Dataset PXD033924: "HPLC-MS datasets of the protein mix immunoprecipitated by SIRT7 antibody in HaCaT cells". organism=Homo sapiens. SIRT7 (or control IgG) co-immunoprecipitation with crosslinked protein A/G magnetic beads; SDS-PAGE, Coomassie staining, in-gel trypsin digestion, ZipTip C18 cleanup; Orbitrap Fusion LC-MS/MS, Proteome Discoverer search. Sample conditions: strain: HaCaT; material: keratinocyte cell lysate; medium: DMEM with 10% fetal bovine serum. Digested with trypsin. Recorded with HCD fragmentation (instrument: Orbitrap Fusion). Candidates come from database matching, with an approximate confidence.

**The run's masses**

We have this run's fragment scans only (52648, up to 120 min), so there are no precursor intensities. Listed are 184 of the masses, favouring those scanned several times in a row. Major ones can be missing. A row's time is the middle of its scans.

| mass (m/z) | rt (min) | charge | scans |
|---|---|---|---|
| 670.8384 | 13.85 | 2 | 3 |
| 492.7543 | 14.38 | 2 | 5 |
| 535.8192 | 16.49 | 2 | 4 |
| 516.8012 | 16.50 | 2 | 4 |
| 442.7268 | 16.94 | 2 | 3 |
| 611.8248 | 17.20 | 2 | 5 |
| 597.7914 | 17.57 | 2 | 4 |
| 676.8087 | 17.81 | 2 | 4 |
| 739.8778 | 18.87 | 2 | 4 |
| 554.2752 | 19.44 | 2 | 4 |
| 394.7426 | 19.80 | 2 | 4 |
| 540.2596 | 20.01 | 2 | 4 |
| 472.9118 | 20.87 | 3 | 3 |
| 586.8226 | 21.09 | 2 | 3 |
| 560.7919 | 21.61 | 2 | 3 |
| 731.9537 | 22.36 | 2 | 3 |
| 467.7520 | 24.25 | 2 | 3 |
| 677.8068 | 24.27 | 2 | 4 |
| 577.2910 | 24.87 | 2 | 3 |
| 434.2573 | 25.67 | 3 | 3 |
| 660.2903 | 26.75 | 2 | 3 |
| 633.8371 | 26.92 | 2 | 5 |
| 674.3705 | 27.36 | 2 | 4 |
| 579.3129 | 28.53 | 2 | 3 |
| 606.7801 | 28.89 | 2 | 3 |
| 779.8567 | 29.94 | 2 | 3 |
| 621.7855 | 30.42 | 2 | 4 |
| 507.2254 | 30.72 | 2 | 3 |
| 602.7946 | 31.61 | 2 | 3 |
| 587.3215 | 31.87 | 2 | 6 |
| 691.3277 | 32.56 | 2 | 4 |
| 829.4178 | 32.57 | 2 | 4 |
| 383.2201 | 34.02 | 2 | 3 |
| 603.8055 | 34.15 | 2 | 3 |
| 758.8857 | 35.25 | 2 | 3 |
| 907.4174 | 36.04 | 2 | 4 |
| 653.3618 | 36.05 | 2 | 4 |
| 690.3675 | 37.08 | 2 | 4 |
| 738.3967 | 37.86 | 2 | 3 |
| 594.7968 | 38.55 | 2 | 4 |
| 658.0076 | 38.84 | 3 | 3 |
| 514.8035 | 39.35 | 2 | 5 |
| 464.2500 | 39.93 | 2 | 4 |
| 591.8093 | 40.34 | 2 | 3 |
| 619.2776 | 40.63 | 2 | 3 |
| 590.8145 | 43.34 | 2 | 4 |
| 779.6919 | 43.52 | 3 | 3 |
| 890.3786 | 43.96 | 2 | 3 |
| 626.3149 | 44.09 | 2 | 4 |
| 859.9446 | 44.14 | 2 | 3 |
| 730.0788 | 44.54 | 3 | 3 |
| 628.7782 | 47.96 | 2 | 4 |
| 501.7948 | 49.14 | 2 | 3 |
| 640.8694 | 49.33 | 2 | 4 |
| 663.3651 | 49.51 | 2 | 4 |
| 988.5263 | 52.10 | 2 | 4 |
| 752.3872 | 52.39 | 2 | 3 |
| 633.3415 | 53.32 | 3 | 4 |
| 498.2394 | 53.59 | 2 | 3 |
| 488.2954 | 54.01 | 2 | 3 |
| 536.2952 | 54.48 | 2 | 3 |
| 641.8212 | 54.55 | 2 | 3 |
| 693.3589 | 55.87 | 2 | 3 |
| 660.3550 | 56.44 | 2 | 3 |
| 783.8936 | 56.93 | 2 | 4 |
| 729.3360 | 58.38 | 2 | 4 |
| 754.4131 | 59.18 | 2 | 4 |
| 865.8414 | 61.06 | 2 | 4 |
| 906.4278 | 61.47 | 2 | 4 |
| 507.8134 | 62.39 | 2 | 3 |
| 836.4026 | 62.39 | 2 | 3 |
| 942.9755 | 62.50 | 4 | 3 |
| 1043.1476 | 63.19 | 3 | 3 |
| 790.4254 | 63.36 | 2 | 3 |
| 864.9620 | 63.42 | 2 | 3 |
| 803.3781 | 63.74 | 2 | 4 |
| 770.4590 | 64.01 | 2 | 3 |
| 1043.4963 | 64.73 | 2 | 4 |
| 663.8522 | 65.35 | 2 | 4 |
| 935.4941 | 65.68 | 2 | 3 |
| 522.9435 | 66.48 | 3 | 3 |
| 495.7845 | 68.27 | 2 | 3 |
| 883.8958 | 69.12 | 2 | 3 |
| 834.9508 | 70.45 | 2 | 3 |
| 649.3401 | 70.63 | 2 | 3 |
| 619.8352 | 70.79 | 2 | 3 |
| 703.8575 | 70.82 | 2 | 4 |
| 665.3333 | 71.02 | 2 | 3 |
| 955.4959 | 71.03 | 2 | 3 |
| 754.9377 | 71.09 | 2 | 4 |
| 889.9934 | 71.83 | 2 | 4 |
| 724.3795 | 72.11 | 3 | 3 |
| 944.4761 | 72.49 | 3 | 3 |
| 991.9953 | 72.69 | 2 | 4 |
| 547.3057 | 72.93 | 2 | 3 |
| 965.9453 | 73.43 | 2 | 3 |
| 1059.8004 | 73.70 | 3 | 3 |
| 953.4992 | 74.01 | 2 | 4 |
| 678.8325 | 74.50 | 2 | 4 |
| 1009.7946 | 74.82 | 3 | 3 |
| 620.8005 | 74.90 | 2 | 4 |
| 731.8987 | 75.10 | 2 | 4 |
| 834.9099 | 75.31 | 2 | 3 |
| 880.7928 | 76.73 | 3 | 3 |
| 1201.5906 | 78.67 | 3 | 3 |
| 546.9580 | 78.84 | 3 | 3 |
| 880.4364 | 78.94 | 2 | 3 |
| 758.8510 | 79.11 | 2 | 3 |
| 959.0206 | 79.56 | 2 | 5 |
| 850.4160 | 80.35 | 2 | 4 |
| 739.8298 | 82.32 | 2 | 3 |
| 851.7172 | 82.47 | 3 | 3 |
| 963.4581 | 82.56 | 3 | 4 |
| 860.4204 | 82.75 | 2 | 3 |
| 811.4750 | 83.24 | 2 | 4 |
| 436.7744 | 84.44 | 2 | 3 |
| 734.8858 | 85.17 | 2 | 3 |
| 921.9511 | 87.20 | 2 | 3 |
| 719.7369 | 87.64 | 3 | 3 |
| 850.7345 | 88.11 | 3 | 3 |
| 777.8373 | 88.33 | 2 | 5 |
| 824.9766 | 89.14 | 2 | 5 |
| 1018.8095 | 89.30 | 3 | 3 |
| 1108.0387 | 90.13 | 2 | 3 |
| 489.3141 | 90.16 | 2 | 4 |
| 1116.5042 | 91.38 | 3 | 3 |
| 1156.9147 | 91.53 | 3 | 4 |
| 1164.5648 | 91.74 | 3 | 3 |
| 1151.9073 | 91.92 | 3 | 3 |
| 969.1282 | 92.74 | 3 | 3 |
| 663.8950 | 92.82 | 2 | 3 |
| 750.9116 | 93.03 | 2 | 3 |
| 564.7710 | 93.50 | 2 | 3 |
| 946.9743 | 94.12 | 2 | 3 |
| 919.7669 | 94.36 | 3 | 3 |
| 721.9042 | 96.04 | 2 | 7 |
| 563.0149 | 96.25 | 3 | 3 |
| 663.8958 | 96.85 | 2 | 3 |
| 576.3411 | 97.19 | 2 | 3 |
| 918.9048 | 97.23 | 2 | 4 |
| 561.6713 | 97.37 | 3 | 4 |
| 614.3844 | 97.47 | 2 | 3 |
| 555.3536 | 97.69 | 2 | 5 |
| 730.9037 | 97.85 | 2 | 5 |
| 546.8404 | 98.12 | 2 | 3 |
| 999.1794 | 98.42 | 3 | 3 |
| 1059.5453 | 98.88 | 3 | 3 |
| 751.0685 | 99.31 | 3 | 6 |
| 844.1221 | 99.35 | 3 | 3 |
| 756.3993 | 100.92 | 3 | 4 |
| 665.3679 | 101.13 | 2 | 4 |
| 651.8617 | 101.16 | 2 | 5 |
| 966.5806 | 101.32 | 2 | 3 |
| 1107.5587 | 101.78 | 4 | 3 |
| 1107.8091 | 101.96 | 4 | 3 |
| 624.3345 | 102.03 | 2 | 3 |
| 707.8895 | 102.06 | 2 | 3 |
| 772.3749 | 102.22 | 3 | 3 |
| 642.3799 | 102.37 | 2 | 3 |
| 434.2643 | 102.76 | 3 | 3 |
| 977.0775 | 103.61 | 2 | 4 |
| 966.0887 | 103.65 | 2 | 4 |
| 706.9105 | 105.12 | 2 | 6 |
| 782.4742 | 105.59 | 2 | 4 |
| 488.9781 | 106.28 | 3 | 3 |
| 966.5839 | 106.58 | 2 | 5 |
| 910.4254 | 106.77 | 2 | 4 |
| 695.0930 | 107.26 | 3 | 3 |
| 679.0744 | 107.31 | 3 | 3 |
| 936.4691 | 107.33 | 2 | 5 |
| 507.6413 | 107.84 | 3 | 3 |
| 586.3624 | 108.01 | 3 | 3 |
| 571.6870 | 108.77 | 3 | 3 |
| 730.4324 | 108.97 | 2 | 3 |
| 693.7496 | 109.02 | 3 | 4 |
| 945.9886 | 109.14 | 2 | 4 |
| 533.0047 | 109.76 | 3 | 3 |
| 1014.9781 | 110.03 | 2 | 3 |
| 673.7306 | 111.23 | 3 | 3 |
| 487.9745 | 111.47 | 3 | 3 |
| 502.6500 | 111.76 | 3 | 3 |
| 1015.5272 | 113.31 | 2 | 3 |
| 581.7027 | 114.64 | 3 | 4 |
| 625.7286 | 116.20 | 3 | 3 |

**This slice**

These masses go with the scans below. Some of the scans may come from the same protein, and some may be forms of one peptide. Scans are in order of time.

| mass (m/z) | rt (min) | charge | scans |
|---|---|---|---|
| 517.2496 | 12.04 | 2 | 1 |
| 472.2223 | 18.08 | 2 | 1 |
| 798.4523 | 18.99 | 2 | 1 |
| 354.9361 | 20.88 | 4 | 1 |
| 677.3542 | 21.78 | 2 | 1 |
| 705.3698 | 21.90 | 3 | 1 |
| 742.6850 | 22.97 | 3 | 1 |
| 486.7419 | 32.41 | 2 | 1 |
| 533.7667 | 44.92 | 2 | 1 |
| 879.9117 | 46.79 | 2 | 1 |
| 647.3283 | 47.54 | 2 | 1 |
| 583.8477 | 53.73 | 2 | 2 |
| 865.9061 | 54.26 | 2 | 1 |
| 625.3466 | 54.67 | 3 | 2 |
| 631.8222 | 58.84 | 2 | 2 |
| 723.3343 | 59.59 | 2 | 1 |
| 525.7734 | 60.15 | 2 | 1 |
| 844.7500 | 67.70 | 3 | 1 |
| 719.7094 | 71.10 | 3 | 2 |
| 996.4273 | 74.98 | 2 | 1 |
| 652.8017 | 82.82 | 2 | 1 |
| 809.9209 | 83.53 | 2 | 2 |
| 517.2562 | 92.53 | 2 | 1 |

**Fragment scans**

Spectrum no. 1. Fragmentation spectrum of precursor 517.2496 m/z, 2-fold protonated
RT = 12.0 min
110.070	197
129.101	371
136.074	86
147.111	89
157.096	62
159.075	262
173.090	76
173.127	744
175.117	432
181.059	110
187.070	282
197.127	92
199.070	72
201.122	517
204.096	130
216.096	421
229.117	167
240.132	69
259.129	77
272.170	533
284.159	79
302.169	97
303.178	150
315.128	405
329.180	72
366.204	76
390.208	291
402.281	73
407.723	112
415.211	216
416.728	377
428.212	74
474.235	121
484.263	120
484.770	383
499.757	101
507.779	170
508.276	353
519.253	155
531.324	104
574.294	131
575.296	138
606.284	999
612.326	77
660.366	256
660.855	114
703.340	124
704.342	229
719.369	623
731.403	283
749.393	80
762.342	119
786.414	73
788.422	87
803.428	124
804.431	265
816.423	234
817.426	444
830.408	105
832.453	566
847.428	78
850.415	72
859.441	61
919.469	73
Call: DAQISEGASR
Posterior probability: 99%
Could also be: none found
Protein: Laminin subunit gamma-2 (LAMC2, Q13753)
Fragment ions:
110.070	197 "none"
129.101	371 "none"
136.074	86 "none"
147.111	89 "none"
157.096	62 "none"
159.075	262 "a2"
173.090	76 "none"
173.127	744 "none"
175.117	432 "y1"
181.059	110 "none"
187.070	282 "b2"
197.127	92 "none"
199.070	72 "none"
201.122	517 "none"
204.096	130 "none"
216.096	421 "int. GAS"
229.117	167 "none"
240.132	69 "none"
259.129	77 "none"
272.170	533 "none"
284.159	79 "none"
302.169	97 "none"
303.178	150 "none"
315.128	405 "b3"
329.180	72 "int. QIS"
366.204	76 "none"
390.208	291 "y4"
402.281	73 "none"
407.723	112 "none"
415.211	216 "y8-H2O(2+)"
416.728	377 "none"
428.212	74 "b4"
474.235	121 "none"
484.263	120 "none"
484.770	383 "none"
499.757	101 "none"
507.779	170 "none"
508.276	353 "none"
519.253	155 "y5"
531.324	104 "none"
574.294	131 "none"
575.296	138 "none"
606.284	999 "y6"
612.326	77 "none"
660.366	256 "none"
660.855	114 "none"
703.340	124 "none"
704.342	229 "none"
719.369	623 "y7"
731.403	283 "none"
749.393	80 "none"
762.342	119 "none"
786.414	73 "none"
788.422	87 "none"
803.428	124 "none"
804.431	265 "none"
816.423	234 "none"
817.426	444 "none"
830.408	105 "y8-NH3"
832.453	566 "none"
847.428	78 "y8"
850.415	72 "none"
859.441	61 "none"
919.469	73 "none"

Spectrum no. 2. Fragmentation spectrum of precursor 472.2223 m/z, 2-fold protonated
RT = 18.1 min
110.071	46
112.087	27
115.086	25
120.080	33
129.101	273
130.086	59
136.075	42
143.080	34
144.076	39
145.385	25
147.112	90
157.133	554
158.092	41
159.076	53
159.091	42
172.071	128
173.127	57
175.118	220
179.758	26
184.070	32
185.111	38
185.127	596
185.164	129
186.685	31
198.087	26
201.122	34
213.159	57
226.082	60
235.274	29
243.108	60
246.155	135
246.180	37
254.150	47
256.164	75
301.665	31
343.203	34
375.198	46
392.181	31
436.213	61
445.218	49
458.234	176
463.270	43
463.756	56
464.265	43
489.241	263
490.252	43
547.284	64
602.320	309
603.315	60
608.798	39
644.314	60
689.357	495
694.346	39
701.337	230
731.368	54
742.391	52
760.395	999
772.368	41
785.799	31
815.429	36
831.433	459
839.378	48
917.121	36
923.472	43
Call: NGAGWGPER
Posterior probability: 99%
Could also be: none found
Protein: Integrin beta-4 (ITGB4, P16144)
Fragment ions:
110.071	46 "none"
112.087	27 "imm. R-NH3"
115.086	25 "none"
120.080	33 "none"
129.101	273 "none"
130.086	59 "none"
136.075	42 "none"
143.080	34 "none"
144.076	39 "a2"
145.385	25 "none"
147.112	90 "none"
157.133	554 "none"
158.092	41 "y1-NH3"
159.076	53 "none"
159.091	42 "imm. W"
172.071	128 "b2"
173.127	57 "none"
175.118	220 "y1"
179.758	26 "none"
184.070	32 "none"
185.111	38 "none"
185.127	596 "none"
185.164	129 "none"
186.685	31 "none"
198.087	26 "none"
201.122	34 "none"
213.159	57 "none"
226.082	60 "b3-NH3"
235.274	29 "none"
243.108	60 "b3"
246.155	135 "none"
246.180	37 "none"
254.150	47 "none"
256.164	75 "none"
301.665	31 "none"
343.203	34 "none"
375.198	46 "none"
392.181	31 "none"
436.213	61 "none"
445.218	49 "none"
458.234	176 "y4"
463.270	43 "none"
463.756	56 "none"
464.265	43 "none"
489.241	263 "none"
490.252	43 "none"
547.284	64 "none"
602.320	309 "none"
603.315	60 "none"
608.798	39 "none"
644.314	60 "y5"
689.357	495 "none"
694.346	39 "none"
701.337	230 "y6"
731.368	54 "none"
742.391	52 "none"
760.395	999 "none"
772.368	41 "y7"
785.799	31 "none"
815.429	36 "none"
831.433	459 "none"
839.378	48 "none"
917.121	36 "none"
923.472	43 "none"
Probably mixed in: LAASLNEAR (2+, m/z 472.76): 185.127 b2, 246.155 y2, 256.164 b3, 375.198 y3, 489.241 y4, 602.320 y5, 689.357 y6, 760.395 y7, 831.433 y8

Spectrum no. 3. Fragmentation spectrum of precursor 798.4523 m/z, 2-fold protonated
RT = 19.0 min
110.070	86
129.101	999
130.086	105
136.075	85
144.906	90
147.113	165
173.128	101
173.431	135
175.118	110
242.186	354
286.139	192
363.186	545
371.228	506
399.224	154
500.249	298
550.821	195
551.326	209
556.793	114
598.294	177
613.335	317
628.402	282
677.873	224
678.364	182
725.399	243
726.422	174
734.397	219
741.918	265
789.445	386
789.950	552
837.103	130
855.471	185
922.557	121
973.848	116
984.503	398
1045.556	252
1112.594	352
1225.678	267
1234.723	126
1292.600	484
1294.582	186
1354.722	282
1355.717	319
Call: LKEIKEELLHSEK
Posterior probability: 99%
Could also be: none found
Protein: Probable ATP-dependent RNA helicase DDX56 (DDX56, Q9NY93)
Fragment ions:
110.070	86 "imm. H"
129.101	999 "y1-H2O"
130.086	105 "y1-NH3"
136.075	85 "none"
144.906	90 "none"
147.113	165 "y1"
173.128	101 "none"
173.431	135 "none"
175.118	110 "none"
242.186	354 "b2"
286.139	192 "none"
363.186	545 "y3"
371.228	506 "b3"
399.224	154 "none"
500.249	298 "y4"
550.821	195 "none"
551.326	209 "none"
556.793	114 "y9(2+)"
598.294	177 "none"
613.335	317 "y5"
628.402	282 "none"
677.873	224 "y11(2+)"
678.364	182 "none"
725.399	243 "b12(2+)"
726.422	174 "y6"
734.397	219 "none"
741.918	265 "y12(2+)"
789.445	386 "precursor-H2O(2+)"
789.950	552 "precursor-NH3(2+)"
837.103	130 "none"
855.471	185 "y7"
922.557	121 "none"
973.848	116 "none"
984.503	398 "y8"
1045.556	252 "none"
1112.594	352 "y9"
1225.678	267 "y10"
1234.723	126 "none"
1292.600	484 "none"
1294.582	186 "none"
1354.722	282 "y11"
1355.717	319 "y11+i"

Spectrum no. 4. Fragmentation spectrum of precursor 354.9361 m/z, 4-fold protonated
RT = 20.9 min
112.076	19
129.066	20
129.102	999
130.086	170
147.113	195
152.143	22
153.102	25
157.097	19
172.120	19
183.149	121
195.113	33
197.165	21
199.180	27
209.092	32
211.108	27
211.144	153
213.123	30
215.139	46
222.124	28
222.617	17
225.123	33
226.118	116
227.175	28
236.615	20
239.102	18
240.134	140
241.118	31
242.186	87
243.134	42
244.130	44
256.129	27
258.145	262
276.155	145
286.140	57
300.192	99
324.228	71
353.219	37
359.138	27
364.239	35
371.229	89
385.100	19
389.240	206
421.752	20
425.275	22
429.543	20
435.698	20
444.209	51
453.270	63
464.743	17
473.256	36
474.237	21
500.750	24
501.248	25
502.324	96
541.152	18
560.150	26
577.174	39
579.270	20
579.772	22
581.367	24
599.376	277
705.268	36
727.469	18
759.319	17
Call: EDDVGTGAGLLEIK
Posterior probability: 60%
Could also be: none found
Protein: T-complex protein 1 subunit gamma (CCT3, P49368), if the peptide is right
Fragment ions:
112.076	19 "none"
129.066	20 "none"
129.102	999 "y1-H2O"
130.086	170 "y1-NH3"
147.113	195 "y1"
152.143	22 "none"
153.102	25 "none"
157.097	19 "none"
172.120	19 "none"
183.149	121 "none"
195.113	33 "none"
197.165	21 "none"
199.180	27 "none"
209.092	32 "none"
211.108	27 "none"
211.144	153 "none"
213.123	30 "none"
215.139	46 "none"
222.124	28 "none"
222.617	17 "none"
225.123	33 "none"
226.118	116 "none"
227.175	28 "none"
236.615	20 "none"
239.102	18 "none"
240.134	140 "none"
241.118	31 "none"
242.186	87 "y2-H2O"
243.134	42 "none"
244.130	44 "none"
256.129	27 "none"
258.145	262 "none"
276.155	145 "none"
286.140	57 "none"
300.192	99 "none"
324.228	71 "none"
353.219	37 "none"
359.138	27 "none"
364.239	35 "none"
371.229	89 "y3-H2O"
385.100	19 "none"
389.240	206 "y3"
421.752	20 "none"
425.275	22 "none"
429.543	20 "none"
435.698	20 "none"
444.209	51 "none"
453.270	63 "none"
464.743	17 "none"
473.256	36 "none"
474.237	21 "none"
500.750	24 "none"
501.248	25 "none"
502.324	96 "y4"
541.152	18 "none"
560.150	26 "none"
577.174	39 "none"
579.270	20 "none"
579.772	22 "none"
581.367	24 "none"
599.376	277 "none"
705.268	36 "none"
727.469	18 "none"
759.319	17 "none"

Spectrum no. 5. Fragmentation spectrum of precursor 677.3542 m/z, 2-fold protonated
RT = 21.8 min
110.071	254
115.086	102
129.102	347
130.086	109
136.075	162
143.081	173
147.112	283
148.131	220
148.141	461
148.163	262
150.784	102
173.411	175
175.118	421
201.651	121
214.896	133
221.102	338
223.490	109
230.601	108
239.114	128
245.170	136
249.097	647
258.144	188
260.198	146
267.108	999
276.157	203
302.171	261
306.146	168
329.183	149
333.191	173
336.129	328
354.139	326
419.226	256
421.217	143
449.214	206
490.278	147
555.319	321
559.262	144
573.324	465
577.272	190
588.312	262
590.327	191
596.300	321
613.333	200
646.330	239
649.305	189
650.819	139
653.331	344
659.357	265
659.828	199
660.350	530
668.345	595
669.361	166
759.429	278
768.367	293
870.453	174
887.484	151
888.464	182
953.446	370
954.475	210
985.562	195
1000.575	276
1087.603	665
Call: EHSLQVSPSLEK
Posterior probability: 99%
Could also be: none found
Protein: Kinesin-like protein KIF20A (KIF20A, O95235)
Fragment ions:
110.071	254 "imm. H"
115.086	102 "none"
129.102	347 "y1-H2O"
130.086	109 "y1-NH3"
136.075	162 "none"
143.081	173 "none"
147.112	283 "y1"
148.131	220 "none"
148.141	461 "none"
148.163	262 "none"
150.784	102 "none"
173.411	175 "none"
175.118	421 "none"
201.651	121 "none"
214.896	133 "none"
221.102	338 "none"
223.490	109 "none"
230.601	108 "none"
239.114	128 "a2"
245.170	136 "none"
249.097	647 "b2-H2O"
258.144	188 "y2-H2O"
260.198	146 "none"
267.108	999 "b2"
276.157	203 "y2"
302.171	261 "none"
306.146	168 "none"
329.183	149 "int. SLQ"
333.191	173 "none"
336.129	328 "b3-H2O"
354.139	326 "b3"
419.226	256 "none"
421.217	143 "none"
449.214	206 "b4-H2O"
490.278	147 "none"
555.319	321 "y5-H2O"
559.262	144 "none"
573.324	465 "y5"
577.272	190 "b5-H2O"
588.312	262 "none"
590.327	191 "none"
596.300	321 "none"
613.333	200 "none"
646.330	239 "none"
649.305	189 "none"
650.819	139 "none"
653.331	344 "none"
659.357	265 "none"
659.828	199 "none"
660.350	530 "y6"
668.345	595 "precursor-H2O(2+)"
669.361	166 "none"
759.429	278 "y7"
768.367	293 "none"
870.453	174 "y8-NH3"
887.484	151 "y8"
888.464	182 "none"
953.446	370 "none"
954.475	210 "none"
985.562	195 "none"
1000.575	276 "y9"
1087.603	665 "y10"

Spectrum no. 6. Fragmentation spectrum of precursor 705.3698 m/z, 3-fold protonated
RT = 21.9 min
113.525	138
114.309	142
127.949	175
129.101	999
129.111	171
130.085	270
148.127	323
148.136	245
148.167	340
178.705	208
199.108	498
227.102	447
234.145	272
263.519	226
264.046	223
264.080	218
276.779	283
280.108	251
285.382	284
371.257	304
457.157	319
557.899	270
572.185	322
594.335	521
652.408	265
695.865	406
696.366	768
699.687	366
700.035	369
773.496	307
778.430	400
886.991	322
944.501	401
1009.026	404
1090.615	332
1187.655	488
Call: PEDDDVKKPALQSSVVATSK
Posterior probability: 90%
Could also be: none found
Protein: Pinin (PNN, Q9H307)
Fragment ions:
113.525	138 "none"
114.309	142 "none"
127.949	175 "none"
129.101	999 "y1-H2O"
129.111	171 "none"
130.085	270 "y1-NH3"
148.127	323 "none"
148.136	245 "none"
148.167	340 "none"
178.705	208 "none"
199.108	498 "a2"
227.102	447 "b2"
234.145	272 "y2"
263.519	226 "none"
264.046	223 "none"
264.080	218 "none"
276.779	283 "none"
280.108	251 "none"
285.382	284 "none"
371.257	304 "none"
457.157	319 "b4"
557.899	270 "none"
572.185	322 "b5"
594.335	521 "y12(2+)"
652.408	265 "none"
695.865	406 "none"
696.366	768 "none"
699.687	366 "none"
700.035	369 "none"
773.496	307 "none"
778.430	400 "y8"
886.991	322 "y17(2+)"
944.501	401 "y18(2+)"
1009.026	404 "y19(2+)"
1090.615	332 "y11"
1187.655	488 "y12"

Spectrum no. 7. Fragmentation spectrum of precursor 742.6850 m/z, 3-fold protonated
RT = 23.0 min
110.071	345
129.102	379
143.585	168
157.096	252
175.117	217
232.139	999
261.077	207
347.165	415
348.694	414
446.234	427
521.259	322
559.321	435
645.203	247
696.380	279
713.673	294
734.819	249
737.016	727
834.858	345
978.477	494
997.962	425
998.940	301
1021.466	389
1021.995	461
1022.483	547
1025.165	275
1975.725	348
Call: SPSGSQRPSVSDDTEHLVN(deam)GR
Posterior probability: 90%
Could also be: none found
Protein: a variant or close relative of Integrin beta-4 (ITGB4, P16144)
Fragment ions:
110.071	345 "imm. H"
129.102	379 "none"
143.585	168 "none"
157.096	252 "a2"
175.117	217 "y1"
232.139	999 "y2"
261.077	207 "none"
347.165	415 "y3"
348.694	414 "y6(2+)"
446.234	427 "y4"
521.259	322 "y9(2+)"
559.321	435 "y5"
645.203	247 "none"
696.380	279 "y6"
713.673	294 "y20(3+)"
734.819	249 "none"
737.016	727 "precursor-NH3(3+)"
834.858	345 "none"
978.477	494 "none"
997.962	425 "b19(2+)"
998.940	301 "none"
1021.466	389 "y19(2+)"
1021.995	461 "none"
1022.483	547 "none"
1025.165	275 "none"
1975.725	348 "none"

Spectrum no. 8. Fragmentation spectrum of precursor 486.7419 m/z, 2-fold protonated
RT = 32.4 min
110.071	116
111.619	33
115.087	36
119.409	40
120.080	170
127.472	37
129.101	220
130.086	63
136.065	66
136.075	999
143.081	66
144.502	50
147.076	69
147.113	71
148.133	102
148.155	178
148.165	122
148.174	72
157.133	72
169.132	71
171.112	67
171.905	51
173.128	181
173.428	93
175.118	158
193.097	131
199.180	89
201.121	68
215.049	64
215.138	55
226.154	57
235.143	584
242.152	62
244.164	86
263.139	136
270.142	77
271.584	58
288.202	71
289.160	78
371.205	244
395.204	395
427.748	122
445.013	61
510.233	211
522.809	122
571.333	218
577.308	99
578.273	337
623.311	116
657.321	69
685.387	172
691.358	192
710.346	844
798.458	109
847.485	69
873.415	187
Call: VYSIDYGR
Posterior probability: 99%
Could also be: none found
Protein: Nuclear valosin-containing protein-like (NVL, O15381)
Fragment ions:
110.071	116 "none"
111.619	33 "none"
115.087	36 "none"
119.409	40 "none"
120.080	170 "none"
127.472	37 "none"
129.101	220 "none"
130.086	63 "none"
136.065	66 "none"
136.075	999 "imm. Y"
143.081	66 "none"
144.502	50 "none"
147.076	69 "none"
147.113	71 "none"
148.133	102 "none"
148.155	178 "none"
148.165	122 "none"
148.174	72 "none"
157.133	72 "none"
169.132	71 "none"
171.112	67 "none"
171.905	51 "none"
173.128	181 "none"
173.428	93 "none"
175.118	158 "y1"
193.097	131 "none"
199.180	89 "none"
201.121	68 "none"
215.049	64 "none"
215.138	55 "none"
226.154	57 "none"
235.143	584 "a2"
242.152	62 "none"
244.164	86 "none"
263.139	136 "b2"
270.142	77 "none"
271.584	58 "none"
288.202	71 "none"
289.160	78 "none"
371.205	244 "none"
395.204	395 "y3"
427.748	122 "none"
445.013	61 "none"
510.233	211 "y4"
522.809	122 "none"
571.333	218 "none"
577.308	99 "none"
578.273	337 "b5"
623.311	116 "y5"
657.321	69 "none"
685.387	172 "none"
691.358	192 "none"
710.346	844 "y6"
798.458	109 "none"
847.485	69 "none"
873.415	187 "y7"

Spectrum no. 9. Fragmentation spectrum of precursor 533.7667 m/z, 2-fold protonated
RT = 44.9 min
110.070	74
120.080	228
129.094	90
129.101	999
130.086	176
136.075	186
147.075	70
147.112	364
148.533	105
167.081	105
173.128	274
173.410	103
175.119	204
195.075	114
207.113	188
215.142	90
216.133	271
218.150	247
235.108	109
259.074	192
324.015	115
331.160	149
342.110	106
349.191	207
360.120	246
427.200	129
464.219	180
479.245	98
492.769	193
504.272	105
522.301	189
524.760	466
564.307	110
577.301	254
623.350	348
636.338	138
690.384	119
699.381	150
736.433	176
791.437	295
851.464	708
Call: QM(ox)TLLDMAK
Posterior probability: 99%
Could also be: none found
Protein: Tyrosine-protein kinase BAZ1B (BAZ1B, Q9UIG0)
Fragment ions:
110.070	74 "none"
120.080	228 "none"
129.094	90 "none"
129.101	999 "y1-H2O"
130.086	176 "y1-NH3"
136.075	186 "none"
147.075	70 "none"
147.112	364 "y1"
148.533	105 "none"
167.081	105 "none"
173.128	274 "none"
173.410	103 "none"
175.119	204 "none"
195.075	114 "none"
207.113	188 "none"
215.142	90 "none"
216.133	271 "none"
218.150	247 "y2"
235.108	109 "none"
259.074	192 "b2-NH3"
324.015	115 "none"
331.160	149 "none"
342.110	106 "none"
349.191	207 "y3"
360.120	246 "b3-NH3"
427.200	129 "none"
464.219	180 "y4"
479.245	98 "none"
492.769	193 "none"
504.272	105 "none"
522.301	189 "none"
524.760	466 "precursor-H2O(2+)"
564.307	110 "none"
577.301	254 "y5"
623.350	348 "none"
636.338	138 "none"
690.384	119 "y6"
699.381	150 "none"
736.433	176 "none"
791.437	295 "y7"
851.464	708 "none"

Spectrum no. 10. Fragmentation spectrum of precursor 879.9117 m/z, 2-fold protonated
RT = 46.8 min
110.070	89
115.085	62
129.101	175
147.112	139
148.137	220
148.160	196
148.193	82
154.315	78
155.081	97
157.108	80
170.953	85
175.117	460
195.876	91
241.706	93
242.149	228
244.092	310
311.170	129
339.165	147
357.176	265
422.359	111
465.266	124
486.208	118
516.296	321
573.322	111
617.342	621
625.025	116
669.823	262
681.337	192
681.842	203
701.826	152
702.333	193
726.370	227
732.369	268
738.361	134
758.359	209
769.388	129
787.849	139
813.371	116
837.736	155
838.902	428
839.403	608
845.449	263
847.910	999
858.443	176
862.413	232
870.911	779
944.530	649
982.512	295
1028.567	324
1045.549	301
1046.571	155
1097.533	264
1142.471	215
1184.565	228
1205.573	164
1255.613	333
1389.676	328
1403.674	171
Call: ENLM(ox)ASDHLDTPMLR
Posterior probability: 99%
Could also be: none found
Protein: Integrin beta-4 (ITGB4, P16144)
Fragment ions:
110.070	89 "imm. H"
115.085	62 "none"
129.101	175 "none"
147.112	139 "none"
148.137	220 "none"
148.160	196 "none"
148.193	82 "none"
154.315	78 "none"
155.081	97 "none"
157.108	80 "y1-H2O"
170.953	85 "none"
175.117	460 "y1"
195.876	91 "none"
241.706	93 "none"
242.149	228 "none"
244.092	310 "b2"
311.170	129 "none"
339.165	147 "b3-H2O"
357.176	265 "b3"
422.359	111 "none"
465.266	124 "none"
486.208	118 "b4-H2O"
516.296	321 "y4"
573.322	111 "none"
617.342	621 "y5"
625.025	116 "none"
669.823	262 "y12-CH4SO(2+)"
681.337	192 "none"
681.842	203 "none"
701.826	152 "y12(2+)"
702.333	193 "y12(2+)+i"
726.370	227 "y13-CH4SO(2+)"
732.369	268 "y6"
738.361	134 "none"
758.359	209 "y13(2+)"
769.388	129 "none"
787.849	139 "none"
813.371	116 "none"
837.736	155 "none"
838.902	428 "none"
839.403	608 "none"
845.449	263 "y7"
847.910	999 "precursor-CH4SO(2+)"
858.443	176 "none"
862.413	232 "none"
870.911	779 "precursor-H2O(2+)"
944.530	649 "none"
982.512	295 "y8"
1028.567	324 "none"
1045.549	301 "none"
1046.571	155 "none"
1097.533	264 "y9"
1142.471	215 "b10"
1184.565	228 "y10"
1205.573	164 "none"
1255.613	333 "y11"
1389.676	328 "none"
1403.674	171 "none"

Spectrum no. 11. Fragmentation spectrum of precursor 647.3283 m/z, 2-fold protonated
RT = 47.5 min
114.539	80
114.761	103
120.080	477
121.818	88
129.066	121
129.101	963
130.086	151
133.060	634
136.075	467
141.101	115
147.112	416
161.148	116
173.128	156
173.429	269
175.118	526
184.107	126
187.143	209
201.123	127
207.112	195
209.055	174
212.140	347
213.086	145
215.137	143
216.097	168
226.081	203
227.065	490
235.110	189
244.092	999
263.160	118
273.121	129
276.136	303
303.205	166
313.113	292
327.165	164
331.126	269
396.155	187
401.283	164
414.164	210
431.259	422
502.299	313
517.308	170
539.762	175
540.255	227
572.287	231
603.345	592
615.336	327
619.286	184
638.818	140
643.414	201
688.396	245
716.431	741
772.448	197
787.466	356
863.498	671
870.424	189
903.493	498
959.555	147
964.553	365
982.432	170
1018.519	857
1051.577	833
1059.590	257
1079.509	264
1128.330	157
Call: M(ox)KDMELELLR
Posterior probability: 99%
Could also be: none found
Protein: Laminin subunit beta-3 (LAMB3, Q13751)
Fragment ions:
114.539	80 "none"
114.761	103 "none"
120.080	477 "none"
121.818	88 "none"
129.066	121 "none"
129.101	963 "none"
130.086	151 "none"
133.060	634 "none"
136.075	467 "none"
141.101	115 "none"
147.112	416 "none"
161.148	116 "none"
173.128	156 "none"
173.429	269 "none"
175.118	526 "y1"
184.107	126 "none"
187.143	209 "none"
201.123	127 "none"
207.112	195 "none"
209.055	174 "none"
212.140	347 "b2-CH4SO"
213.086	145 "none"
215.137	143 "none"
216.097	168 "none"
226.081	203 "none"
227.065	490 "none"
235.110	189 "none"
244.092	999 "none"
263.160	118 "none"
273.121	129 "none"
276.136	303 "b2"
303.205	166 "none"
313.113	292 "none"
327.165	164 "b3-CH4SO"
331.126	269 "none"
396.155	187 "none"
401.283	164 "y3"
414.164	210 "none"
431.259	422 "none"
502.299	313 "none"
517.308	170 "none"
539.762	175 "none"
540.255	227 "none"
572.287	231 "none"
603.345	592 "none"
615.336	327 "none"
619.286	184 "none"
638.818	140 "precursor-NH3(2+)"
643.414	201 "y5"
688.396	245 "none"
716.431	741 "none"
772.448	197 "y6"
787.466	356 "none"
863.498	671 "none"
870.424	189 "none"
903.493	498 "y7"
959.555	147 "none"
964.553	365 "none"
982.432	170 "none"
1018.519	857 "y8"
1051.577	833 "none"
1059.590	257 "none"
1079.509	264 "none"
1128.330	157 "none"

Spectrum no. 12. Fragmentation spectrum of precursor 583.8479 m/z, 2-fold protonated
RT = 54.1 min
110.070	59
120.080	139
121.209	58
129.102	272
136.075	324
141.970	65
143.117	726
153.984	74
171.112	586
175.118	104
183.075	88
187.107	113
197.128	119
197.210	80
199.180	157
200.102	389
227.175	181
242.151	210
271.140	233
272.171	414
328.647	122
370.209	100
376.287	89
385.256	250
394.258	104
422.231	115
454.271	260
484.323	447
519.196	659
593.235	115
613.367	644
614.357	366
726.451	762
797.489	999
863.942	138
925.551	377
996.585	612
Call: AVAQALEVIPR
Posterior probability: 99%
Could also be: none found
Protein: T-complex protein 1 subunit gamma (CCT3, P49368)
Fragment ions:
110.070	59 "none"
120.080	139 "none"
121.209	58 "none"
129.102	272 "none"
136.075	324 "none"
141.970	65 "none"
143.117	726 "a2"
153.984	74 "none"
171.112	586 "b2"
175.118	104 "y1"
183.075	88 "none"
187.107	113 "none"
197.128	119 "none"
197.210	80 "none"
199.180	157 "none"
200.102	389 "int. AQ"
227.175	181 "none"
242.151	210 "b3"
271.140	233 "int. AQA"
272.171	414 "y2"
328.647	122 "none"
370.209	100 "b4"
376.287	89 "none"
385.256	250 "y3"
394.258	104 "none"
422.231	115 "none"
454.271	260 "y8-H2O(2+)"
484.323	447 "y4"
519.196	659 "none"
593.235	115 "none"
613.367	644 "y5"
614.357	366 "none"
726.451	762 "y6"
797.489	999 "y7"
863.942	138 "none"
925.551	377 "y8"
996.585	612 "y9"

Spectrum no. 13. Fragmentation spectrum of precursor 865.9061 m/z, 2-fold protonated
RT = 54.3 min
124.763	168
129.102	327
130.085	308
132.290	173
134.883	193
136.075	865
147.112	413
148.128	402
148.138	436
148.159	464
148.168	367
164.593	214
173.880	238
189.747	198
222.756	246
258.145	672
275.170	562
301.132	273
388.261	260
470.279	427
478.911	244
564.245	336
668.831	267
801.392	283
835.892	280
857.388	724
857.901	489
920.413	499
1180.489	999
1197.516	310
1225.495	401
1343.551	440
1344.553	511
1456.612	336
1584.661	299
Call: ERYDNLEMEYLQK
Posterior probability: 99%
Could also be: none found
Protein: Nuclear pore complex protein Nup133 (NUP133, Q8WUM0)
Fragment ions:
124.763	168 "none"
129.102	327 "y1-H2O"
130.085	308 "y1-NH3"
132.290	173 "none"
134.883	193 "none"
136.075	865 "imm. Y"
147.112	413 "y1"
148.128	402 "none"
148.138	436 "none"
148.159	464 "none"
148.168	367 "none"
164.593	214 "none"
173.880	238 "none"
189.747	198 "none"
222.756	246 "none"
258.145	672 "y2-NH3"
275.170	562 "y2"
301.132	273 "none"
388.261	260 "y3"
470.279	427 "none"
478.911	244 "none"
564.245	336 "b4"
668.831	267 "none"
801.392	283 "y12(2+)"
835.892	280 "none"
857.388	724 "precursor-NH3(2+)"
857.901	489 "none"
920.413	499 "b7"
1180.489	999 "b9"
1197.516	310 "none"
1225.495	401 "none"
1343.551	440 "b10"
1344.553	511 "b10+i"
1456.612	336 "b11"
1584.661	299 "none"

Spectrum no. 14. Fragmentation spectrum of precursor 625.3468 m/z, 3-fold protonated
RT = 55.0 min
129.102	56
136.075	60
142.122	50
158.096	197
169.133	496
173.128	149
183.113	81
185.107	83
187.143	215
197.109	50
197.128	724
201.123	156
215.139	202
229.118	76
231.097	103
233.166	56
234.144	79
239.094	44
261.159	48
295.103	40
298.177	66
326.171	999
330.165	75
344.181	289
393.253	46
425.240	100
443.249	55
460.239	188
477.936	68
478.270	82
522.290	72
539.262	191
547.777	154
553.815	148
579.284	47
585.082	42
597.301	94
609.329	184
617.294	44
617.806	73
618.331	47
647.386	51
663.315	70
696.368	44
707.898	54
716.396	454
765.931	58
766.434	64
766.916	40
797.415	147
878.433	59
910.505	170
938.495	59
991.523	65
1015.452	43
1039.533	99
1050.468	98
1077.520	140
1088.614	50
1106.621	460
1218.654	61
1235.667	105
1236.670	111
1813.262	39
Call: LTEVPVEPVLTVHPESK
Posterior probability: 99%
Could also be: none found
Protein: Pinin (PNN, Q9H307)
Fragment ions:
129.102	56 "y1-H2O"
136.075	60 "none"
142.122	50 "none"
158.096	197 "none"
169.133	496 "none"
173.128	149 "int. TV-CO"
183.113	81 "int. TV-H2O"
185.107	83 "none"
187.143	215 "a2"
197.109	50 "none"
197.128	724 "b2-H2O"
201.123	156 "int. TV"
215.139	202 "b2"
229.118	76 "int. EV"
231.097	103 "int. TE"
233.166	56 "none"
234.144	79 "y2"
239.094	44 "none"
261.159	48 "none"
295.103	40 "none"
298.177	66 "none"
326.171	999 "b3-H2O"
330.165	75 "int. TEV"
344.181	289 "b3"
393.253	46 "none"
425.240	100 "b4-H2O"
443.249	55 "b4"
460.239	188 "y4"
477.936	68 "none"
478.270	82 "none"
522.290	72 "b5-H2O"
539.262	191 "none"
547.777	154 "none"
553.815	148 "y10(2+)"
579.284	47 "y5-H2O"
585.082	42 "none"
597.301	94 "y5"
609.329	184 "y11-H2O(2+)"
617.294	44 "none"
617.806	73 "none"
618.331	47 "y11(2+)"
647.386	51 "int. PVLTVH"
663.315	70 "none"
696.368	44 "y6"
707.898	54 "b13(2+)"
716.396	454 "y13(2+)"
765.931	58 "y14(2+)"
766.434	64 "y14(2+)+i"
766.916	40 "none"
797.415	147 "y7"
878.433	59 "none"
910.505	170 "y8"
938.495	59 "none"
991.523	65 "none"
1015.452	43 "none"
1039.533	99 "none"
1050.468	98 "none"
1077.520	140 "none"
1088.614	50 "y10-H2O"
1106.621	460 "y10"
1218.654	61 "y11-NH3"
1235.667	105 "y11"
1236.670	111 "y11+i"
1813.262	39 "none"

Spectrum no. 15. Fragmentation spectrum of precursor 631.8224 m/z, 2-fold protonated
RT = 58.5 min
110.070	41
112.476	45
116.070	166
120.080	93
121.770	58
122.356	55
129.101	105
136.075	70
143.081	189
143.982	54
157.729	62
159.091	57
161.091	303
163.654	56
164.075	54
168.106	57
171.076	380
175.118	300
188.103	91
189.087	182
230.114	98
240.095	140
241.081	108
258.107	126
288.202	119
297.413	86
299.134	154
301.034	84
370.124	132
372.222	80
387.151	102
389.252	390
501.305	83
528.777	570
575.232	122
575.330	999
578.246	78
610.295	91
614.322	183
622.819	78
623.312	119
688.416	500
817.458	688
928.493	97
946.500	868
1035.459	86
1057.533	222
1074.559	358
Call: STQEEIWTLR
Posterior probability: 99%
Could also be: none found
Protein: Periplakin (PPL, O60437)
Fragment ions:
110.070	41 "none"
112.476	45 "none"
116.070	166 "none"
120.080	93 "none"
121.770	58 "none"
122.356	55 "none"
129.101	105 "none"
136.075	70 "none"
143.081	189 "none"
143.982	54 "none"
157.729	62 "none"
159.091	57 "imm. W"
161.091	303 "a2"
163.654	56 "none"
164.075	54 "none"
168.106	57 "none"
171.076	380 "b2-H2O"
175.118	300 "y1"
188.103	91 "none"
189.087	182 "b2"
230.114	98 "int. TQ"
240.095	140 "none"
241.081	108 "none"
258.107	126 "int. QE"
288.202	119 "y2"
297.413	86 "none"
299.134	154 "b3-H2O"
301.034	84 "none"
370.124	132 "none"
372.222	80 "y3-NH3"
387.151	102 "int. QEE"
389.252	390 "y3"
501.305	83 "none"
528.777	570 "y8-H2O(2+)"
575.232	122 "b5"
575.330	999 "y4"
578.246	78 "none"
610.295	91 "none"
614.322	183 "none"
622.819	78 "precursor-H2O(2+)"
623.312	119 "precursor-NH3(2+)"
688.416	500 "y5"
817.458	688 "y6"
928.493	97 "y7-H2O"
946.500	868 "y7"
1035.459	86 "none"
1057.533	222 "y8-NH3"
1074.559	358 "y8"

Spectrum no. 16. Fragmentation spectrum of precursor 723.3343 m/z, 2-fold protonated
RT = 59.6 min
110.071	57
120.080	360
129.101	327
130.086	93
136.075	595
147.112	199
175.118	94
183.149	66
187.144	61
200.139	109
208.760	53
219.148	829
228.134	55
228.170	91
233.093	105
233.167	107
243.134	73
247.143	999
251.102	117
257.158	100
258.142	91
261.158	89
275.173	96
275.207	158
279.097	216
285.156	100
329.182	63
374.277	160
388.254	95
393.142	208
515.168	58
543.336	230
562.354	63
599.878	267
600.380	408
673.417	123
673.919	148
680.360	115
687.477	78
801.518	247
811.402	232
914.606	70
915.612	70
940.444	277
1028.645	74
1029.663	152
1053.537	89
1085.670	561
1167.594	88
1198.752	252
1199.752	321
Relative to scan 13, this peptide measures about 285.14 Da lighter. Recurring here: scan 13's y1, y2 and y3. Shifted by that mass: scan 13's b4 to 279.097 (b2 here).
Call: YDNLEMEYLQK
Posterior probability: 99%
Could also be: none found
Protein: Nuclear pore complex protein Nup133 (NUP133, Q8WUM0)
Fragment ions:
110.071	57 "none"
120.080	360 "none"
129.101	327 "y1-H2O"
130.086	93 "y1-NH3"
136.075	595 "imm. Y"
147.112	199 "y1"
175.118	94 "none"
183.149	66 "none"
187.144	61 "none"
200.139	109 "none"
208.760	53 "none"
219.148	829 "none"
228.134	55 "none"
228.170	91 "none"
233.093	105 "none"
233.167	107 "none"
243.134	73 "none"
247.143	999 "none"
251.102	117 "a2"
257.158	100 "none"
258.142	91 "y2-NH3"
261.158	89 "none"
275.173	96 "y2"
275.207	158 "none"
279.097	216 "b2"
285.156	100 "none"
329.182	63 "none"
374.277	160 "none"
388.254	95 "y3"
393.142	208 "b3"
515.168	58 "none"
543.336	230 "none"
562.354	63 "none"
599.878	267 "none"
600.380	408 "none"
673.417	123 "none"
673.919	148 "none"
680.360	115 "y5"
687.477	78 "none"
801.518	247 "none"
811.402	232 "y6"
914.606	70 "none"
915.612	70 "none"
940.444	277 "y7"
1028.645	74 "none"
1029.663	152 "none"
1053.537	89 "y8"
1085.670	561 "none"
1167.594	88 "y9"
1198.752	252 "none"
1199.752	321 "none"

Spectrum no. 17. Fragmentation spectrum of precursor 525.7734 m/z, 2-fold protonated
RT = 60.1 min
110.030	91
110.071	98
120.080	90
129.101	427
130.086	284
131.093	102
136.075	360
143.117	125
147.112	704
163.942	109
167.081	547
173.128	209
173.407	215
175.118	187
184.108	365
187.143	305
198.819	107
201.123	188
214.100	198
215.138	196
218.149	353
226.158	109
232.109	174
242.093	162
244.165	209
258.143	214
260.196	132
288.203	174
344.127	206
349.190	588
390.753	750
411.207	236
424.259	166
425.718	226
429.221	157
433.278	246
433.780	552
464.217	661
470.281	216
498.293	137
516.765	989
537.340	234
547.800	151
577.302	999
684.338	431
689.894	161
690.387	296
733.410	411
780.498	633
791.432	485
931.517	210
Compared with scan 9, the neutral mass is about 15.99 Da lighter. The peaks in common include scan 9's y1, y2, y3, y4, y5, y6 and y7.
Call: QMTLLDMAK
Posterior probability: 90%
Could also be: none found
Protein: Tyrosine-protein kinase BAZ1B (BAZ1B, Q9UIG0)
Fragment ions:
110.030	91 "none"
110.071	98 "none"
120.080	90 "none"
129.101	427 "y1-H2O"
130.086	284 "y1-NH3"
131.093	102 "none"
136.075	360 "none"
143.117	125 "none"
147.112	704 "y1"
163.942	109 "none"
167.081	547 "none"
173.128	209 "none"
173.407	215 "none"
175.118	187 "none"
184.108	365 "none"
187.143	305 "int. TL-CO"
198.819	107 "none"
201.123	188 "y2-NH3"
214.100	198 "none"
215.138	196 "int. TL"
218.149	353 "y2"
226.158	109 "none"
232.109	174 "a2"
242.093	162 "b2-H2O"
244.165	209 "none"
258.143	214 "none"
260.196	132 "none"
288.203	174 "none"
344.127	206 "b3-NH3"
349.190	588 "y3"
390.753	750 "none"
411.207	236 "none"
424.259	166 "none"
425.718	226 "none"
429.221	157 "none"
433.278	246 "none"
433.780	552 "none"
464.217	661 "y4"
470.281	216 "none"
498.293	137 "none"
516.765	989 "precursor-H2O(2+)"
537.340	234 "none"
547.800	151 "none"
577.302	999 "y5"
684.338	431 "b6-H2O"
689.894	161 "none"
690.387	296 "y6"
733.410	411 "none"
780.498	633 "none"
791.432	485 "y7"
931.517	210 "none"

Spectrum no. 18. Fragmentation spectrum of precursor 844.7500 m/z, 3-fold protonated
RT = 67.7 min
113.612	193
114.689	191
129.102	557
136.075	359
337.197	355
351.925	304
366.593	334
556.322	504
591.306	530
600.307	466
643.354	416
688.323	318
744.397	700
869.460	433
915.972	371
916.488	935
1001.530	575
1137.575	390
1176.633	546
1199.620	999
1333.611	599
Call: EESLEKEPEYVPWTATSGPGGIR
Posterior probability: 90%
Could also be: none found
Protein: Nuclear pore complex protein Nup133 (NUP133, Q8WUM0)
Fragment ions:
113.612	193 "none"
114.689	191 "none"
129.102	557 "none"
136.075	359 "imm. Y"
337.197	355 "none"
351.925	304 "none"
366.593	334 "none"
556.322	504 "y6"
591.306	530 "y12-H2O(2+)"
600.307	466 "y12(2+)"
643.354	416 "y7"
688.323	318 "none"
744.397	700 "y8"
869.460	433 "none"
915.972	371 "none"
916.488	935 "y10"
1001.530	575 "none"
1137.575	390 "y21(2+)"
1176.633	546 "none"
1199.620	999 "y12"
1333.611	599 "b11"

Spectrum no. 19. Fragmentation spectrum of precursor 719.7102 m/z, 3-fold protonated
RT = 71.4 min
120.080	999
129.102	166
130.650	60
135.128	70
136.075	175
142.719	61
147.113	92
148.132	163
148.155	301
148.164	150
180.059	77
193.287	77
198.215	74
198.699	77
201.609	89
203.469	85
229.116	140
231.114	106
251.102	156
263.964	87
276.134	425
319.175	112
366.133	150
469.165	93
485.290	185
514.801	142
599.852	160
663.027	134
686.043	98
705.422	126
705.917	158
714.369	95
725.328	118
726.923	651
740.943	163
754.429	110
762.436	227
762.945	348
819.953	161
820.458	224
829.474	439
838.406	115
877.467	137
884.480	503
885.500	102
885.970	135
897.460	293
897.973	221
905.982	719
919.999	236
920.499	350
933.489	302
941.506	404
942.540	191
Call: AGFAGDDAPR(cit)AVFPSIVGRPR
Posterior probability: 40%
Could also be: none found
Protein: Actin, cytoplasmic 1 (ACTB, P60709) (or a close relative), if the peptide is right
Fragment ions:
120.080	999 "imm. F"
129.102	166 "none"
130.650	60 "none"
135.128	70 "none"
136.075	175 "none"
142.719	61 "none"
147.113	92 "none"
148.132	163 "none"
148.155	301 "none"
148.164	150 "none"
180.059	77 "none"
193.287	77 "none"
198.215	74 "none"
198.699	77 "none"
201.609	89 "none"
203.469	85 "none"
229.116	140 "none"
231.114	106 "none"
251.102	156 "none"
263.964	87 "none"
276.134	425 "b3"
319.175	112 "none"
366.133	150 "none"
469.165	93 "none"
485.290	185 "y4"
514.801	142 "y9(2+)"
599.852	160 "y11(2+)"
663.027	134 "none"
686.043	98 "none"
705.422	126 "none"
705.917	158 "none"
714.369	95 "none"
725.328	118 "none"
726.923	651 "y13(2+)"
740.943	163 "none"
754.429	110 "none"
762.436	227 "y14(2+)"
762.945	348 "none"
819.953	161 "y15(2+)"
820.458	224 "y15(2+)+i"
829.474	439 "none"
838.406	115 "none"
877.467	137 "y16(2+)"
884.480	503 "none"
885.500	102 "none"
885.970	135 "none"
897.460	293 "y17-NH3(2+)"
897.973	221 "none"
905.982	719 "y17(2+)"
919.999	236 "none"
920.499	350 "none"
933.489	302 "none"
941.506	404 "y18(2+)"
942.540	191 "none"

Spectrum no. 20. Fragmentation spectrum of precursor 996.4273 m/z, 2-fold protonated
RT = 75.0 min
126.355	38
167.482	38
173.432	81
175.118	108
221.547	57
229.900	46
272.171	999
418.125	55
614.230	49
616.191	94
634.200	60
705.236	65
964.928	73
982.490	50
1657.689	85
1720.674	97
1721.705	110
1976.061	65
Call: (ac)-MEDSEALGFEHM(ox)GLDPR
Posterior probability: 90%
Could also be: none found
Protein: Probable ATP-dependent RNA helicase DDX56 (DDX56, Q9NY93)
Fragment ions:
126.355	38 "none"
167.482	38 "none"
173.432	81 "none"
175.118	108 "y1"
221.547	57 "none"
229.900	46 "none"
272.171	999 "y2"
418.125	55 "b3"
614.230	49 "none"
616.191	94 "b5-H2O"
634.200	60 "b5"
705.236	65 "b6"
964.928	73 "none"
982.490	50 "none"
1657.689	85 "none"
1720.674	97 "b15"
1721.705	110 "none"
1976.061	65 "none"

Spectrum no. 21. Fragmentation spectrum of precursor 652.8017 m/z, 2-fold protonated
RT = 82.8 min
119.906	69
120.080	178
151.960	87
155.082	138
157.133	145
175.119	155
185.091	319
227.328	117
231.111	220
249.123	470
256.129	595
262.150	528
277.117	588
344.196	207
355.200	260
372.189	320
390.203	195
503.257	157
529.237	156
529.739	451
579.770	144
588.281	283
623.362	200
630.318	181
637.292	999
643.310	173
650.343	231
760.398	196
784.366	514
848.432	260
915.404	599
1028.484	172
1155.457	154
Call: EFIMFPYDSR
Posterior probability: 99%
Could also be: none found
Protein: Protein TASOR (TASOR, Q9UK61)
Fragment ions:
119.906	69 "none"
120.080	178 "imm. F"
151.960	87 "none"
155.082	138 "none"
157.133	145 "none"
175.119	155 "y1"
185.091	319 "none"
227.328	117 "none"
231.111	220 "none"
249.123	470 "a2"
256.129	595 "none"
262.150	528 "y2"
277.117	588 "b2"
344.196	207 "none"
355.200	260 "none"
372.189	320 "b3-H2O"
390.203	195 "b3"
503.257	157 "none"
529.237	156 "none"
529.739	451 "none"
579.770	144 "y9-NH3(2+)"
588.281	283 "y9(2+)"
623.362	200 "none"
630.318	181 "none"
637.292	999 "y5"
643.310	173 "none"
650.343	231 "none"
760.398	196 "none"
784.366	514 "y6"
848.432	260 "none"
915.404	599 "y7"
1028.484	172 "y8"
1155.457	154 "none"

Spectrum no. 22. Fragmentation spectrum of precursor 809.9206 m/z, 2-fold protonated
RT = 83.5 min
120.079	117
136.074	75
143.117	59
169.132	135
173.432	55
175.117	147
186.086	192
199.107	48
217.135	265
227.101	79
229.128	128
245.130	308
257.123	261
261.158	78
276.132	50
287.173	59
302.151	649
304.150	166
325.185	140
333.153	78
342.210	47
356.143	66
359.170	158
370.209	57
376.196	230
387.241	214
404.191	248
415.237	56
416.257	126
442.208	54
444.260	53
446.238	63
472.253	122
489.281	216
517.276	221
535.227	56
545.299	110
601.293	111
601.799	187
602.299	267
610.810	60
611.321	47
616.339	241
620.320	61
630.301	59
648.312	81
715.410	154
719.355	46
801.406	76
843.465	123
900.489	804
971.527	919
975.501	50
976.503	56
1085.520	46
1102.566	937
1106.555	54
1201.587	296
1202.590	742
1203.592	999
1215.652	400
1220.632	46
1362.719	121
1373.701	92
Call: AGGAFLMAGQVAEQLR
Posterior probability: 99%
Could also be: none found
Protein: Laminin subunit beta-3 (LAMB3, Q13751)
Fragment ions:
120.079	117 "imm. F"
136.074	75 "none"
143.117	59 "none"
169.132	135 "none"
173.432	55 "none"
175.117	147 "y1"
186.086	192 "b3"
199.107	48 "none"
217.135	265 "int. LM-CO"
227.101	79 "none"
229.128	128 "a4"
245.130	308 "int. LM"
257.123	261 "b4"
261.158	78 "int. FL"
276.132	50 "int. GAF"
287.173	59 "none"
302.151	649 "none"
304.150	166 "none"
325.185	140 "none"
333.153	78 "int. GGAF"
342.210	47 "none"
356.143	66 "none"
359.170	158 "none"
370.209	57 "none"
376.196	230 "a5"
387.241	214 "none"
404.191	248 "b5"
415.237	56 "none"
416.257	126 "y3"
442.208	54 "none"
444.260	53 "none"
446.238	63 "none"
472.253	122 "none"
489.281	216 "a6"
517.276	221 "b6"
535.227	56 "none"
545.299	110 "y4"
601.293	111 "none"
601.799	187 "none"
602.299	267 "none"
610.810	60 "none"
611.321	47 "none"
616.339	241 "y5"
620.320	61 "a7"
630.301	59 "b7-H2O"
648.312	81 "b7"
715.410	154 "y6"
719.355	46 "b8"
801.406	76 "precursor-NH3(2+)"
843.465	123 "y7"
900.489	804 "y8"
971.527	919 "y9"
975.501	50 "none"
976.503	56 "none"
1085.520	46 "y10-NH3"
1102.566	937 "y10"
1106.555	54 "none"
1201.587	296 "none"
1202.590	742 "none"
1203.592	999 "b13"
1215.652	400 "y11"
1220.632	46 "none"
1362.719	121 "y12"
1373.701	92 "none"

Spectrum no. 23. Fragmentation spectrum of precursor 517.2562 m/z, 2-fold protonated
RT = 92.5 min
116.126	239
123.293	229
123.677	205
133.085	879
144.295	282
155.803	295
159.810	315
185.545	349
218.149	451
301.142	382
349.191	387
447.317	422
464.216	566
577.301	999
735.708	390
Relative to scan 17, the neutral mass is about 17.03 Da lighter. The peaks in common include scan 17's y2, y3, y4 and y5.
Call: (pyro)-QMTLLDMAK
Posterior probability: 99%
Could also be: none found
Protein: Tyrosine-protein kinase BAZ1B (BAZ1B, Q9UIG0)
Fragment ions:
116.126	239 "none"
123.293	229 "none"
123.677	205 "none"
133.085	879 "none"
144.295	282 "none"
155.803	295 "none"
159.810	315 "none"
185.545	349 "none"
218.149	451 "y2"
301.142	382 "none"
349.191	387 "y3"
447.317	422 "none"
464.216	566 "y4"
577.301	999 "y5"
735.708	390 "none"

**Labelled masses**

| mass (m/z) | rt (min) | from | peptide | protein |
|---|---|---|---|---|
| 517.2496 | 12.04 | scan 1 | DAQISEGASR | LAMC2 |
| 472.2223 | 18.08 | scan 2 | NGAGWGPER | ITGB4 |
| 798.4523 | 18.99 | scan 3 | LKEIKEELLHSEK | DDX56 |
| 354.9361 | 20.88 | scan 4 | EDDVGTGAGLLEIK (uncertain) | CCT3, if the peptide is right |
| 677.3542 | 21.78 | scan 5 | EHSLQVSPSLEK | KIF20A |
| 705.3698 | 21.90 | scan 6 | PEDDDVKKPALQSSVVATSK | PNN |
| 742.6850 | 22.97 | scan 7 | SPSGSQRPSVSDDTEHLVN(deam)GR | a variant or close relative of ITGB4 |
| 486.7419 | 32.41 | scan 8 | VYSIDYGR | NVL |
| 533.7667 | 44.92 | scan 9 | QM(ox)TLLDMAK | BAZ1B |
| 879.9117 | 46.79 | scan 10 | ENLM(ox)ASDHLDTPMLR | ITGB4 |
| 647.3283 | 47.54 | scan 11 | M(ox)KDMELELLR | LAMB3 |
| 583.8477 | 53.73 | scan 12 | AVAQALEVIPR | CCT3 |
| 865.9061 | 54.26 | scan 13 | ERYDNLEMEYLQK | NUP133 |
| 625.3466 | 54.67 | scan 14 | LTEVPVEPVLTVHPESK | PNN |
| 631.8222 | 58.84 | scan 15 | STQEEIWTLR | PPL |
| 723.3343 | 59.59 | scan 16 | YDNLEMEYLQK | NUP133 |
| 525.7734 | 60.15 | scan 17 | QMTLLDMAK | BAZ1B |
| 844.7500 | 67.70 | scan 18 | EESLEKEPEYVPWTATSGPGGIR | NUP133 |
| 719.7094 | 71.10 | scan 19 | AGFAGDDAPR(cit)AVFPSIVGRPR (only a guess) | ACTB (or a close relative), if the peptide is right |
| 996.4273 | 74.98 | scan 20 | (ac)-MEDSEALGFEHM(ox)GLDPR | DDX56 |
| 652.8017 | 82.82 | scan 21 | EFIMFPYDSR | TASOR |
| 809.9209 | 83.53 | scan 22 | AGGAFLMAGQVAEQLR | LAMB3 |
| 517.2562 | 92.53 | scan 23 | (pyro)-QMTLLDMAK | BAZ1B |

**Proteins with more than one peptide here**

- Scans 2, 7 and 10: 3 peptides of Integrin beta-4 (ITGB4, P16144) or of its close relatives.
- Scans 3 and 20: 2 peptides of Probable ATP-dependent RNA helicase DDX56 (DDX56, Q9NY93). These scans cover residues 1-17 and 447-459 of its 547 residues.
- Scans 6 and 14: 2 peptides of Pinin (PNN, Q9H307). These scans cover residues 102-121 and 537-553 of its 717 residues.
- Scans 11 and 22: 2 peptides of Laminin subunit beta-3 (LAMB3, Q13751). These scans cover residues 825-840 and 1126-1135 of its 1172 residues.
- Scans 13, 16 and 18: 3 peptides of Nuclear pore complex protein Nup133 (NUP133, Q8WUM0). These scans cover residues 753-775 and 830-842 of its 1156 residues.